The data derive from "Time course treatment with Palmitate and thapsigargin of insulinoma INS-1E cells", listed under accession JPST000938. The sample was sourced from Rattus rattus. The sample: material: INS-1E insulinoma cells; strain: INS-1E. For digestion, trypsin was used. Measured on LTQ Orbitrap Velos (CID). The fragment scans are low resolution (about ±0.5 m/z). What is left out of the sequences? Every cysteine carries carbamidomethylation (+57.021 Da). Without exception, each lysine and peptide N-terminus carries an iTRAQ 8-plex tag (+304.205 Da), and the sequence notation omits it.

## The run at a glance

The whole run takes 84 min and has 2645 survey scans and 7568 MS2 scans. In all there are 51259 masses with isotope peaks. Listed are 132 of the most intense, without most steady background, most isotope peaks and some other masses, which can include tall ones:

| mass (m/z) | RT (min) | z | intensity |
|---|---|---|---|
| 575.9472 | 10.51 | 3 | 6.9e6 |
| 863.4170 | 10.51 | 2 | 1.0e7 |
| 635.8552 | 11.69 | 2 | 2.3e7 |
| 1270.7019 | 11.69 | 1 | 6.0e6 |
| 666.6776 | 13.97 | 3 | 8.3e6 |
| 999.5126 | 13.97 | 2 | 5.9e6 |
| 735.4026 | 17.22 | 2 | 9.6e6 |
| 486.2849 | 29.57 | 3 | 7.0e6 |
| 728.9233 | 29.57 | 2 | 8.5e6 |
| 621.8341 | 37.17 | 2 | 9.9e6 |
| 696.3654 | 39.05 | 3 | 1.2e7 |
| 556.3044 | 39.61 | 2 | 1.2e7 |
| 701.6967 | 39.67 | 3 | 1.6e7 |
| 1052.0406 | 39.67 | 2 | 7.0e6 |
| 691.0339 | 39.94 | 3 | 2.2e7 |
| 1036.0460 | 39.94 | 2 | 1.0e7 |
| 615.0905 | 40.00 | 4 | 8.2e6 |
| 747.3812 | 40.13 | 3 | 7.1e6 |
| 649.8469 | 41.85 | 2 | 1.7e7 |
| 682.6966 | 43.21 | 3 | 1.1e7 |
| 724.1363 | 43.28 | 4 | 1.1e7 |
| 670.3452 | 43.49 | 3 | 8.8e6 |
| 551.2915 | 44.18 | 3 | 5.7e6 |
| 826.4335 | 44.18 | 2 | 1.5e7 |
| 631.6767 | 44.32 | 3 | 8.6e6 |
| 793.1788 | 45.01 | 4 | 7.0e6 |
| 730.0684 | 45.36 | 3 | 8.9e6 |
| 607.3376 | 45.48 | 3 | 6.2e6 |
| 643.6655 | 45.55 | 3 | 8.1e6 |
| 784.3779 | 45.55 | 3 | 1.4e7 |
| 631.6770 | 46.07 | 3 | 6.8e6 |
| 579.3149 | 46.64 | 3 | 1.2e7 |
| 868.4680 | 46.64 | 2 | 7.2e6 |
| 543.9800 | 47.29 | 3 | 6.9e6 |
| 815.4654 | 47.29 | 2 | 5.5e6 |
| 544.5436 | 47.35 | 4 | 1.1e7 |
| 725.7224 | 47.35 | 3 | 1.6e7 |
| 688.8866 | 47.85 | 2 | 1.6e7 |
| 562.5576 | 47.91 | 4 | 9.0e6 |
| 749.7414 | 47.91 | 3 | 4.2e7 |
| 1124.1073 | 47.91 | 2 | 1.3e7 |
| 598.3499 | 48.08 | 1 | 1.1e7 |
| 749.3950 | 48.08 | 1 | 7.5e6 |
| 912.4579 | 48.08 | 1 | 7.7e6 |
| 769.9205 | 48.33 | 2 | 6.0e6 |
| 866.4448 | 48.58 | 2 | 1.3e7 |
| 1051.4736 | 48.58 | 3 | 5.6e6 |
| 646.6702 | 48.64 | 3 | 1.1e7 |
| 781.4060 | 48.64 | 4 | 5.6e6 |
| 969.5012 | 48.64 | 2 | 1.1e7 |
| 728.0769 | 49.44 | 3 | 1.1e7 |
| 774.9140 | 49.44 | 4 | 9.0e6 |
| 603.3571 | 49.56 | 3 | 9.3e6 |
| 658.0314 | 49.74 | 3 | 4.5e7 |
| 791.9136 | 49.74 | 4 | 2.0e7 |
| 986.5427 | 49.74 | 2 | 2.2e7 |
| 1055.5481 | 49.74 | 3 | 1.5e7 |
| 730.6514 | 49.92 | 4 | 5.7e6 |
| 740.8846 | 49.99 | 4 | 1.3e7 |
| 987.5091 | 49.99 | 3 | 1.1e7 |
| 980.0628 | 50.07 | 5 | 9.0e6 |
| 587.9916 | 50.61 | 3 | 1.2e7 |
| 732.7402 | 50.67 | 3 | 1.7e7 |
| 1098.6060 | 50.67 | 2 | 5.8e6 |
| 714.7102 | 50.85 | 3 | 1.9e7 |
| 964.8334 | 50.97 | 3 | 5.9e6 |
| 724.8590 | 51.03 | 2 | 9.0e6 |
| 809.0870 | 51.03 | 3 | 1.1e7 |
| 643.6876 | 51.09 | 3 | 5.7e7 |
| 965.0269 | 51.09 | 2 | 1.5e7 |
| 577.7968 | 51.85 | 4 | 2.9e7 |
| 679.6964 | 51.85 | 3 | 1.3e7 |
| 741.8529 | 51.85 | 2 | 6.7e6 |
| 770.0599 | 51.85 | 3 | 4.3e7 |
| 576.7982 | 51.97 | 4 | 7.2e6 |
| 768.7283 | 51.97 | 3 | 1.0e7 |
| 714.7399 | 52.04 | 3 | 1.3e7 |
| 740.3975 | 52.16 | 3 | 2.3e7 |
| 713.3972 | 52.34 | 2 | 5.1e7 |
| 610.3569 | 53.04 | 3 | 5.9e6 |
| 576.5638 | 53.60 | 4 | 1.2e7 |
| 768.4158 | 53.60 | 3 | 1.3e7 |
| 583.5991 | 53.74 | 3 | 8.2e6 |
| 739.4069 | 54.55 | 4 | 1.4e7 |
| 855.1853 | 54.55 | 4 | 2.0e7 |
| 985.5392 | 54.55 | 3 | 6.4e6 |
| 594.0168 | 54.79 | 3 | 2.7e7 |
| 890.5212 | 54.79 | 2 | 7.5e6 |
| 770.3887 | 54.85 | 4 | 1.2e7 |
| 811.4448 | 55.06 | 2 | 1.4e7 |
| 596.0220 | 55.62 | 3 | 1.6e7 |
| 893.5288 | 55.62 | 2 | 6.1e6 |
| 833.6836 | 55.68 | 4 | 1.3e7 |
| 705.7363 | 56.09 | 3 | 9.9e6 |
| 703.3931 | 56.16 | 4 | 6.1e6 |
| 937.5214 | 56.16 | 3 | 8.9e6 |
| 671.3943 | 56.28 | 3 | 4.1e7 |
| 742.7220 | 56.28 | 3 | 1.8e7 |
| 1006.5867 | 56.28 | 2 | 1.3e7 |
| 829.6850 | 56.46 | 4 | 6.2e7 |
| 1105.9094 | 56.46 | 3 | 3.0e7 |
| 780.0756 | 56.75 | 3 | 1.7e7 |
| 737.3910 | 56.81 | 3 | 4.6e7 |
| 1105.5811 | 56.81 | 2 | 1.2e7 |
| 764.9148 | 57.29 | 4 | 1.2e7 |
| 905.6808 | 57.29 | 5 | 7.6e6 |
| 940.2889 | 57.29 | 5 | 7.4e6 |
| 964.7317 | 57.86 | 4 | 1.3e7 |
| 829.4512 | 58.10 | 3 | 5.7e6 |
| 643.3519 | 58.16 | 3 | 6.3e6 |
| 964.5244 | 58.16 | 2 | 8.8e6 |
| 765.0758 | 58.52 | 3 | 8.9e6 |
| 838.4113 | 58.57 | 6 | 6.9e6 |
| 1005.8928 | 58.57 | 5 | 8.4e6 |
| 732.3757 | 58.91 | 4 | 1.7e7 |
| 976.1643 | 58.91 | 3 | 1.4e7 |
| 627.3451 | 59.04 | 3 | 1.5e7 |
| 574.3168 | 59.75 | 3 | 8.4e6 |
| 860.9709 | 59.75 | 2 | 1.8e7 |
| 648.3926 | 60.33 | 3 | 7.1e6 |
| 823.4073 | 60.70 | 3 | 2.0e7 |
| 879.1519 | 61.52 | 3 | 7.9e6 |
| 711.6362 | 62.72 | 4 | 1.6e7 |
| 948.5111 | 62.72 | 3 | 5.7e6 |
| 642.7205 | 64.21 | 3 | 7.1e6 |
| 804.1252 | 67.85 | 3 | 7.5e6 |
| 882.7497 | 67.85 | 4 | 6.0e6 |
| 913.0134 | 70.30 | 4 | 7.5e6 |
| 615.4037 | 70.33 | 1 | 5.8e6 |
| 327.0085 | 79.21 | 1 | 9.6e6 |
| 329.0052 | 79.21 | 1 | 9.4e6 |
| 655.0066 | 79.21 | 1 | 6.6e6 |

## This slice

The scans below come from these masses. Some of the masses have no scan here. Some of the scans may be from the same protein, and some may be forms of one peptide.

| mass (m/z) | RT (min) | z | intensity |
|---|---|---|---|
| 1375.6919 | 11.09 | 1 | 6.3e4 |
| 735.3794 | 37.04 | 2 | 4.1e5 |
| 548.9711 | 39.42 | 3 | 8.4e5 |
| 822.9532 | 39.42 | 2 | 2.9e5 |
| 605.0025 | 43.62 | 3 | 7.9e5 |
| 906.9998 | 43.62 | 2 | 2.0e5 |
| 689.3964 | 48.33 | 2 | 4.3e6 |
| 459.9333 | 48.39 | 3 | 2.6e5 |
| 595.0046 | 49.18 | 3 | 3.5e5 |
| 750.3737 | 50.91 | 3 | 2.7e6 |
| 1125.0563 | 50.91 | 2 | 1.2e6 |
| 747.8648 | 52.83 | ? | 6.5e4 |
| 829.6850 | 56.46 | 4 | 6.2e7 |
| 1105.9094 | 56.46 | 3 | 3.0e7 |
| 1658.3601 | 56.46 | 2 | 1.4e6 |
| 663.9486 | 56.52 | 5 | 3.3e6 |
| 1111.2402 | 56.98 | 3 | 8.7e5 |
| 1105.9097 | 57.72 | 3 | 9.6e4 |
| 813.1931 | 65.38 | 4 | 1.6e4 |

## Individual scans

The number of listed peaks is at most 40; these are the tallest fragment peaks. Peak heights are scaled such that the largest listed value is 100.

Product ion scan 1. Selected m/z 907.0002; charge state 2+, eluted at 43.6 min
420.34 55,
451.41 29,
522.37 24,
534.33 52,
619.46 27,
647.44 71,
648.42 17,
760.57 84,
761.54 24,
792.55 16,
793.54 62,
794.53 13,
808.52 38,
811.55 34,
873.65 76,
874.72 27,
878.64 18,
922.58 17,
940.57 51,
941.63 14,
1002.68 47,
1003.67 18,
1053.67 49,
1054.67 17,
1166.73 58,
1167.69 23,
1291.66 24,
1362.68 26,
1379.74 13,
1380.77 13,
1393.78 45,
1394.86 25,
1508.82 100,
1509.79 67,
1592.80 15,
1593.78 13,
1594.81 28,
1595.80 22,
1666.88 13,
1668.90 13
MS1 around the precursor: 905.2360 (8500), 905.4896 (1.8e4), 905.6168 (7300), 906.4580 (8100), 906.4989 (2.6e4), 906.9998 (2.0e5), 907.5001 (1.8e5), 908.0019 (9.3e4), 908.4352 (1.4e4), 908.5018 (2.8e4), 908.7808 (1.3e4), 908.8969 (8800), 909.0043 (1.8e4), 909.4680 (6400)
Best candidate: DNILIECEAK
Conf.: 0.99
From: Neurofascin (Nfasc, P97685, Rattus norvegicus)
Annotated peaks: 420.34 = b1; 451.41 = y1; 522.37 = y2; 534.33 = b2; 619.46 = a3; 647.44 = b3; 648.42 = b3 M+1; 760.57 = b4; 761.54 = b4 M+1; 793.54 = y4-H2O; 811.55 = y4; 873.65 = b5; 874.72 = b5 M+1; 922.58 = y5-H2O; 940.57 = y5; 941.63 = y5 M+1; 1002.68 = b6; 1003.67 = b6 M+1; 1053.67 = y6; 1054.67 = y6 M+1; 1166.73 = y7; 1167.69 = y7 M+1; 1291.66 = b8; 1362.68 = b9; 1393.78 = y9; 1394.86 = y9 M+1

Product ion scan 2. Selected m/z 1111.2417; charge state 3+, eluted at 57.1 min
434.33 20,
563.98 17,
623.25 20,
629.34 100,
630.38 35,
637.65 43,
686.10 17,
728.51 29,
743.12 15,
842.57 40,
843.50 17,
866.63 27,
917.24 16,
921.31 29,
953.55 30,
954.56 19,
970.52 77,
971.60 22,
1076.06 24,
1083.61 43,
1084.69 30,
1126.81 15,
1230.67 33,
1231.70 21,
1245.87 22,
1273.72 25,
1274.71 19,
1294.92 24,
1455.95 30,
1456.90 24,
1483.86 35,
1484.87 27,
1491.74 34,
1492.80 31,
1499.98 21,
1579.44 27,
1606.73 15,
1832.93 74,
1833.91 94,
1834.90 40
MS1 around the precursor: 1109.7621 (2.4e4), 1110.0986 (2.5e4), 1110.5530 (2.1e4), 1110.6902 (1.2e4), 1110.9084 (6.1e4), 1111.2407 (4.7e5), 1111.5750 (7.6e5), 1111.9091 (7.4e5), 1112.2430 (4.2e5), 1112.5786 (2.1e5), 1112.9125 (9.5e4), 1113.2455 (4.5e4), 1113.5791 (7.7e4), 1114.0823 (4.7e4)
Best candidate: unidentified

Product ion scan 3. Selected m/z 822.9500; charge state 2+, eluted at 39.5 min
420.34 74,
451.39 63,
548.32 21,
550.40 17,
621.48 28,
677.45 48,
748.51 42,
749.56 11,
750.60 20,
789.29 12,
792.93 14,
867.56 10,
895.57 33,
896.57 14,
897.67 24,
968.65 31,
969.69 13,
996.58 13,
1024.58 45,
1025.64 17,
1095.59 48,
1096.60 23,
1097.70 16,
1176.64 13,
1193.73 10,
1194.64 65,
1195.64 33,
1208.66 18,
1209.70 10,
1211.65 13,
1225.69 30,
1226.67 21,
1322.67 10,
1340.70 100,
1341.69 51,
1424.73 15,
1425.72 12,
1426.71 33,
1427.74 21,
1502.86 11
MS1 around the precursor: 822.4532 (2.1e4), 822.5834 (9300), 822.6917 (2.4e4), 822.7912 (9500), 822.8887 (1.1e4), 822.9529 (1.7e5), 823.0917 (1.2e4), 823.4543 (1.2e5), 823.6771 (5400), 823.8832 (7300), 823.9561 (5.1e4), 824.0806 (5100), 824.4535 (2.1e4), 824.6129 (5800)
Best candidate: DQEAFEAVK
Conf.: 0.90
From: Structural maintenance of chromosomes protein (Smc2, D4A5Q2, Rattus norvegicus)
Annotated peaks: 420.34 = b1; 451.39 = y1; 548.32 = b2; 550.40 = y2; 621.48 = y3; 677.45 = b3; 748.51 = b4; 749.56 = b4 M+1; 750.60 = y4; 867.56 = a5; 895.57 = b5; 896.57 = b5 M+1; 897.67 = y5; 968.65 = y6; 969.69 = y6 M+1; 996.58 = a6; 1024.58 = b6; 1025.64 = b6 M+1; 1095.59 = b7; 1096.60 = b7 M+1; 1097.70 = y7; 1176.64 = b8-H2O; 1194.64 = b8; 1195.64 = b8 M+1; 1208.66 = y8-NH3; 1209.70 = y8-NH3 M+1; 1225.69 = y8; 1226.67 = y8 M+1

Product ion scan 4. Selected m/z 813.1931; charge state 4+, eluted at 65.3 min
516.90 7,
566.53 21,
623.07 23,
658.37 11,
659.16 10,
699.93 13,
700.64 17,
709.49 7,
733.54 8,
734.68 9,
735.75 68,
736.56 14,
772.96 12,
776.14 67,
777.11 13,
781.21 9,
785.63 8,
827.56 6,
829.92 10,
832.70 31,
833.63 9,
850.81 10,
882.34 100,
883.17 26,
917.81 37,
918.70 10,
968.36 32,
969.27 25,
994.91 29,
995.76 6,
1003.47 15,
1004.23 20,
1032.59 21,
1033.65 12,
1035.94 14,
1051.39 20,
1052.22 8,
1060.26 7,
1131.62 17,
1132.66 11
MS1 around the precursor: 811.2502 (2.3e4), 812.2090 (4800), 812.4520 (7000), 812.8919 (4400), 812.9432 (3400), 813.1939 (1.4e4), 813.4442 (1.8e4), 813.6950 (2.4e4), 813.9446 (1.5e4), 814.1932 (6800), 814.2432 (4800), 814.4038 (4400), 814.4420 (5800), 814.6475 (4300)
Best candidate: EIADLGEVLATAVIPQW[+31.9898]QKDEQR
Conf.: 0.35
From: Alanine--tRNA ligase, cytoplasmic (Aars1, P50475, Rattus norvegicus), if the peptide is right
Annotated peaks: 516.90 = b7++; 699.93 = b11-H2O++; 733.54 = b4; 735.75 = b12-H2O++; 776.14 = y9++; 832.70 = y10++; 850.81 = b14++; 882.34 = y11++; 917.81 = y12++; 968.36 = y13++; 1003.47 = y14++; 1032.59 = b7; 1033.65 = b7 M+1; 1060.26 = y15++; 1131.62 = b8; 1132.66 = b8 M+1

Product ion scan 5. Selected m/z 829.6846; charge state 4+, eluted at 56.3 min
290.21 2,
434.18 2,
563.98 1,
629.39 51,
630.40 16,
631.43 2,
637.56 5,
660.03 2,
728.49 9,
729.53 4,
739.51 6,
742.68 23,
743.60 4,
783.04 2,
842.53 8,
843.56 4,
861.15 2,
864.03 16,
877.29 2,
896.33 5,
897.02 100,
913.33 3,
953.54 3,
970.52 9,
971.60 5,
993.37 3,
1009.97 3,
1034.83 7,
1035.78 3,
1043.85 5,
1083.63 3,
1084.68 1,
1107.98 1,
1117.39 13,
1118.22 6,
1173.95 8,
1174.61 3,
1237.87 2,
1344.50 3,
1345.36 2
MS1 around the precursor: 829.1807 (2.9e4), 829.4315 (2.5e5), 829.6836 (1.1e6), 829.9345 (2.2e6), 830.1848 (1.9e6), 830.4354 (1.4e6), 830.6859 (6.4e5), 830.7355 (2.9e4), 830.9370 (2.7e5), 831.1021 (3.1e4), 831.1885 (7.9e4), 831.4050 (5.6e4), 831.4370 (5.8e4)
Best candidate: EKPYFPIPEDCTFIQNVPLEDR
Conf.: 0.99
From: Heterogeneous nuclear ribonucleoprotein U (Hnrnpu, Q6IMY8, Rattus norvegicus)
Annotated peaks: 290.21 = y2; 629.39 = y5; 630.40 = y5 M+1; 637.56 = b5++; 728.49 = y6; 729.53 = y6 M+1; 742.68 = b7++; 842.53 = y7; 843.56 = y7 M+1; 953.54 = y8-NH3; 970.52 = y8; 971.60 = y8 M+1; 993.37 = b11++; 1034.83 = b12-H2O++; 1043.85 = b12++; 1083.63 = y9; 1084.68 = y9 M+1; 1117.39 = b13++; 1173.95 = b14++; 1237.87 = b15++; 1344.50 = b17++

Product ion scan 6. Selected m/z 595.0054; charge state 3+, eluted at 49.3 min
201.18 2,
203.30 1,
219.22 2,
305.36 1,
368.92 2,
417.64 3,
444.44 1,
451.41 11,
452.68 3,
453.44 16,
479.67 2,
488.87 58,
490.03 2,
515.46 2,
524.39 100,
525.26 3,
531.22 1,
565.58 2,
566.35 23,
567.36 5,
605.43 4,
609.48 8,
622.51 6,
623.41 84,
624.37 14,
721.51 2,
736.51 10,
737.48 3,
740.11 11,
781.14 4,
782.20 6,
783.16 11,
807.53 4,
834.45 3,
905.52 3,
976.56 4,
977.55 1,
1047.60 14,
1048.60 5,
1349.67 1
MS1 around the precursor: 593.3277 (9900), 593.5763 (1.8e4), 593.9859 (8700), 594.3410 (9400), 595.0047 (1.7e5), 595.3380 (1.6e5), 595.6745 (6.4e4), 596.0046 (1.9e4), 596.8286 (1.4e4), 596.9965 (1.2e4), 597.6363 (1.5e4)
Best candidate: SEAELAAALGDK
Conf.: 0.99
From: Lamin B2 (Lmnb2, D3ZLC1, Rattus norvegicus)
Annotated peaks: 368.92 = y4++; 451.41 = y1; 453.44 = b6++; 488.87 = b7++; 524.39 = b8++; 566.35 = y2; 567.36 = y2 M+1; 605.43 = y3-H2O; 609.48 = b10++; 623.41 = y3; 624.37 = y3 M+1; 736.51 = y4; 737.48 = y4 M+1; 807.53 = y5; 834.45 = b5; 905.52 = b6; 976.56 = b7; 977.55 = b7 M+1; 1047.60 = b8; 1048.60 = b8 M+1

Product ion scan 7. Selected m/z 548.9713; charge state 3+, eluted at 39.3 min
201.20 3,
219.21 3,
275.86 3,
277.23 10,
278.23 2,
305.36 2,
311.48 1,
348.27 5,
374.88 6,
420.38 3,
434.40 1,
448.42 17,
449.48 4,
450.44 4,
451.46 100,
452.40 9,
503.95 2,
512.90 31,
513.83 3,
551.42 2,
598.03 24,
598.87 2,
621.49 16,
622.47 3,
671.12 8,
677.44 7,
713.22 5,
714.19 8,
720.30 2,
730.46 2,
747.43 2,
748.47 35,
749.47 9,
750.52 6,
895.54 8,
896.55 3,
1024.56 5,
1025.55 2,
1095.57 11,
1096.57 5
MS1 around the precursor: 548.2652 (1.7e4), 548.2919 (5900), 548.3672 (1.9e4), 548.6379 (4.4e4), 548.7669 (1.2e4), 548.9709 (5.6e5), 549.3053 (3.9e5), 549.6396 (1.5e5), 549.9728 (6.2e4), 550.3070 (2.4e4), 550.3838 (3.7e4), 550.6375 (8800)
The same neutral mass as scan 3, in a different charge state and at about the same time. Shared peaks include scan 3's b1, b3, b4, b5, b6, b7, y1 and y3.
Best candidate: DQEAFEAVK
Conf.: 0.99
From: Structural maintenance of chromosomes protein (Smc2, D4A5Q2, Rattus norvegicus)
Annotated peaks: 275.86 = y2++; 374.88 = b4++; 420.38 = b1; 448.42 = b5++; 451.46 = y1; 452.40 = y1 M+1; 503.95 = b6-H2O++; 512.90 = b6++; 598.03 = b8++; 621.49 = y3; 622.47 = y3 M+1; 677.44 = b3; 748.47 = b4; 749.47 = b4 M+1; 895.54 = b5; 896.55 = b5 M+1; 1024.56 = b6; 1025.55 = b6 M+1; 1095.57 = b7; 1096.57 = b7 M+1

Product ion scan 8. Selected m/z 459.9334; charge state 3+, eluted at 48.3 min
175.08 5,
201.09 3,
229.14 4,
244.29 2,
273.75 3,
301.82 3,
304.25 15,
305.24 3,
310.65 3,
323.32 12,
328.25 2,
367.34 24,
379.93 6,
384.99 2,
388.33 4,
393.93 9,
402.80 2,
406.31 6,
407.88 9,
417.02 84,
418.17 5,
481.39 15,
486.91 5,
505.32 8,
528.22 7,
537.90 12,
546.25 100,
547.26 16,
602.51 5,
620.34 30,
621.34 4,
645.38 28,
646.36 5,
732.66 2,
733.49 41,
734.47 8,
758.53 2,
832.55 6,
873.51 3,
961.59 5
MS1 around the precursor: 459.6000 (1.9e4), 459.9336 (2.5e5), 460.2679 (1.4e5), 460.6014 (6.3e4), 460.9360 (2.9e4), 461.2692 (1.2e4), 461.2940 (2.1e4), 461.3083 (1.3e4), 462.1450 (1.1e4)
Best candidate: TVDLVELER
Conf.: 0.99
From: Mitochondrial-processing peptidase subunit alpha (Pmpca, P20069, Rattus norvegicus)
Annotated peaks: 175.08 = y1; 273.75 = y4++; 304.25 = y2; 323.32 = y5++; 367.34 = b4++; 379.93 = y6++; 406.31 = b1; 407.88 = b5-H2O++; 417.02 = b5++; 481.39 = b6++; 486.91 = y8++; 505.32 = b2; 537.90 = b7++; 546.25 = y4; 547.26 = y4 M+1; 620.34 = b3; 621.34 = b3 M+1; 645.38 = y5; 646.36 = y5 M+1; 733.49 = b4; 734.47 = b4 M+1; 758.53 = y6; 832.55 = b5; 873.51 = y7; 961.59 = b6

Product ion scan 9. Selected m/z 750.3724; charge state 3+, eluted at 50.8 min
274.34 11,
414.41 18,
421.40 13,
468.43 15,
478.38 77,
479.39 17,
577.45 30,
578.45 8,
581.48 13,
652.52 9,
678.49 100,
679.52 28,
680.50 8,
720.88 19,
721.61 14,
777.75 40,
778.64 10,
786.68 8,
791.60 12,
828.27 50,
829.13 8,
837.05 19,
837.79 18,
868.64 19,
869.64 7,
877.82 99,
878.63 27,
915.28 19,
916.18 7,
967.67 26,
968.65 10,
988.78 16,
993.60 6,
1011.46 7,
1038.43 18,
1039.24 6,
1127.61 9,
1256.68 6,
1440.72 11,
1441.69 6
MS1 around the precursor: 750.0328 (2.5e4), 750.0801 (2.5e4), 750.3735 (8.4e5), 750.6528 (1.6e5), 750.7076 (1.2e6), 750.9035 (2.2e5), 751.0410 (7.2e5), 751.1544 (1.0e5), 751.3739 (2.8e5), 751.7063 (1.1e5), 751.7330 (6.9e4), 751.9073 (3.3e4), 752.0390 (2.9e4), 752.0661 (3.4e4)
Best candidate: YIASEVCEDSITVGM[+15.9949]VR
Conf.: 0.99
From: DNA (cytosine-5)-methyltransferase 3A (Dnmt3a, Q1LZ53, Rattus norvegicus)
Annotated peaks: 274.34 = y2; 421.40 = y3; 468.43 = b1; 478.38 = y4; 479.39 = y4 M+1; 577.45 = y5; 578.45 = y5 M+1; 581.48 = b2; 652.52 = b3; 678.49 = y6; 679.52 = y6 M+1; 720.88 = b10-H2O++; 777.75 = b11-H2O++; 786.68 = b11++; 791.60 = y7; 828.27 = b12-H2O++; 837.05 = b12++; 868.64 = b5; 869.64 = b5 M+1; 877.82 = b13-H2O++; 915.28 = b14++; 967.67 = b6; 968.65 = b6 M+1; 988.78 = b15++; 993.60 = y9; 1038.43 = b16++; 1127.61 = b7; 1256.68 = b8; 1440.72 = b10-H2O; 1441.69 = b10-H2O M+1

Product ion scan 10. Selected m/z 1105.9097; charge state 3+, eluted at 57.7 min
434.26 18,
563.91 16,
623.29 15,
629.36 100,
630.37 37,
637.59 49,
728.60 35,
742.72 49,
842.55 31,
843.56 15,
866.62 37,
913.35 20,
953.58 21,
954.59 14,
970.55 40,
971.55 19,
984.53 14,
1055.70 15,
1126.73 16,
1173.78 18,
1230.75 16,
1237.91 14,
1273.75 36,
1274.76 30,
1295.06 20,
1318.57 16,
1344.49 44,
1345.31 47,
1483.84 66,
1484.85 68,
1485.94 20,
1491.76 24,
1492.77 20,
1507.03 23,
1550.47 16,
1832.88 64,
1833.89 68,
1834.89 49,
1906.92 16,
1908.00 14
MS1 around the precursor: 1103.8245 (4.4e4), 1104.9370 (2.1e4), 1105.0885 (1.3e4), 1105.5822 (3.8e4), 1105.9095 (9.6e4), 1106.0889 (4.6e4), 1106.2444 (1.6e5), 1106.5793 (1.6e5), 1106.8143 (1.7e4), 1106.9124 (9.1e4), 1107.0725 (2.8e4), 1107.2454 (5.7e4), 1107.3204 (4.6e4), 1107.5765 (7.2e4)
Same neutral mass as scan 5, at another charge. The peaks in common include scan 5's b7++, b14++, b15++, b17++, y5, y6, y7 and y8.
Best candidate: EKPYFPIPEDCTFIQNVPLEDR
Conf.: 0.99
From: Heterogeneous nuclear ribonucleoprotein U (Hnrnpu, Q6IMY8, Rattus norvegicus)
Annotated peaks: 434.26 = b1; 563.91 = b4++; 629.36 = y5; 630.37 = y5 M+1; 637.59 = b5++; 728.60 = y6; 742.72 = b7++; 842.55 = y7; 843.56 = y7 M+1; 866.62 = b2; 913.35 = b10++; 953.58 = y8-NH3; 954.59 = y8-NH3 M+1; 970.55 = y8; 971.55 = y8 M+1; 1126.73 = b4; 1173.78 = b14++; 1230.75 = y10; 1237.91 = b15++; 1273.75 = b5; 1274.76 = b5 M+1; 1295.06 = b16++; 1344.49 = b17++; 1483.84 = b7; 1484.85 = b7 M+1; 1491.76 = y12; 1492.77 = y12 M+1; 1832.88 = y15; 1833.89 = y15 M+1

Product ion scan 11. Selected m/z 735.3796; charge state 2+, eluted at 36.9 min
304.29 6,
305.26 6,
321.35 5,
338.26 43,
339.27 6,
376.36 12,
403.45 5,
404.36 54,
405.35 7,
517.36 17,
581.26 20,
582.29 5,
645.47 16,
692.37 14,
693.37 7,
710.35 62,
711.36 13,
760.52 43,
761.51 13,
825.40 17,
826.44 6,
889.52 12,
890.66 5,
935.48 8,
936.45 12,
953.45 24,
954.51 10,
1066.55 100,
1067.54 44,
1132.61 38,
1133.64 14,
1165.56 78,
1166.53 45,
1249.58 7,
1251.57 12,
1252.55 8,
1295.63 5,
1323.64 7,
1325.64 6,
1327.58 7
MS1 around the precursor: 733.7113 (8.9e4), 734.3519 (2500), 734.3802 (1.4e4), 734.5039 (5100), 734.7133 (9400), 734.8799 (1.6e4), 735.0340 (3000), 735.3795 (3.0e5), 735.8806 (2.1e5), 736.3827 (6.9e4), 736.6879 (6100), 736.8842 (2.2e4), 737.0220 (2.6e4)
Best candidate: VLQDENEYR
Conf.: 0.99
From: Non-SMC condensin I complex, subunit G (Ncapg, D3ZD72, Rattus norvegicus)
Annotated peaks: 321.35 = y2-NH3; 338.26 = y2; 376.36 = a1; 404.36 = b1; 405.35 = b1 M+1; 517.36 = b2; 581.26 = y4; 582.29 = y4 M+1; 645.47 = b3; 692.37 = y5-H2O; 710.35 = y5; 711.36 = y5 M+1; 760.52 = b4; 761.51 = b4 M+1; 825.40 = y6; 826.44 = y6 M+1; 889.52 = b5; 890.66 = b5 M+1; 935.48 = y7-H2O; 936.45 = y7-NH3; 953.45 = y7; 954.51 = y7 M+1; 1066.55 = y8; 1067.54 = y8 M+1; 1132.61 = b7; 1133.64 = b7 M+1; 1295.63 = b8

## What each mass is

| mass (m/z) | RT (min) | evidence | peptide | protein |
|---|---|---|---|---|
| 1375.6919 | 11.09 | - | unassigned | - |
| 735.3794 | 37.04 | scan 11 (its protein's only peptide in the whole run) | VLQDENEYR | Ncapg (rests on one peptide) |
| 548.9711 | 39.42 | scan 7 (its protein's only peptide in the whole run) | DQEAFEAVK | Smc2 (rests on one peptide) |
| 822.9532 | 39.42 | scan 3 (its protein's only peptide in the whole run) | DQEAFEAVK | Smc2 (rests on one peptide) |
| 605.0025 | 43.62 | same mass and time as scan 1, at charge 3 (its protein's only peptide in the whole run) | DNILIECEAK | Nfasc (rests on one peptide) |
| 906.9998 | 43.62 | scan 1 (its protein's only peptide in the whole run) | DNILIECEAK | Nfasc (rests on one peptide) |
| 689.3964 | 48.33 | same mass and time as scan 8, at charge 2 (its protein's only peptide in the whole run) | TVDLVELER | Pmpca (rests on one peptide) |
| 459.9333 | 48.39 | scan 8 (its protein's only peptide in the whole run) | TVDLVELER | Pmpca (rests on one peptide) |
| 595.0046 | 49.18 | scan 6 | SEAELAAALGDK | Lmnb2 |
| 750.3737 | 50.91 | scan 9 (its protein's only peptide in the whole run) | YIASEVCEDSITVGM[+15.9949]VR | Dnmt3a (rests on one peptide) |
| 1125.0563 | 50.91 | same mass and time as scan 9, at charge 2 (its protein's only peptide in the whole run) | YIASEVCEDSITVGM[+15.9949]VR | Dnmt3a (rests on one peptide) |
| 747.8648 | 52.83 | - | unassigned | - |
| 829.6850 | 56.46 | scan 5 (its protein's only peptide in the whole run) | EKPYFPIPEDCTFIQNVPLEDR | Hnrnpu (rests on one peptide) |
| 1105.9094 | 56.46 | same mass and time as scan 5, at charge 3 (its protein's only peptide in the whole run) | EKPYFPIPEDCTFIQNVPLEDR | Hnrnpu (rests on one peptide) |
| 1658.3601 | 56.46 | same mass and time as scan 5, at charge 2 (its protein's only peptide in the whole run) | EKPYFPIPEDCTFIQNVPLEDR | Hnrnpu (rests on one peptide) |
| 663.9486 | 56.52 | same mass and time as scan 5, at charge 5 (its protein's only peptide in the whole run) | EKPYFPIPEDCTFIQNVPLEDR | Hnrnpu (rests on one peptide) |
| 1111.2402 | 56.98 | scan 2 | unassigned | - |
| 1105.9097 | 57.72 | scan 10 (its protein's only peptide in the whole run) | EKPYFPIPEDCTFIQNVPLEDR | Hnrnpu (rests on one peptide) |
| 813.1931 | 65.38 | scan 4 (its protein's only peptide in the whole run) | EIADLGEVLATAVIPQW[+31.9898]QKDEQR (only a guess) | Aars1, if the peptide is right (rests on one peptide) |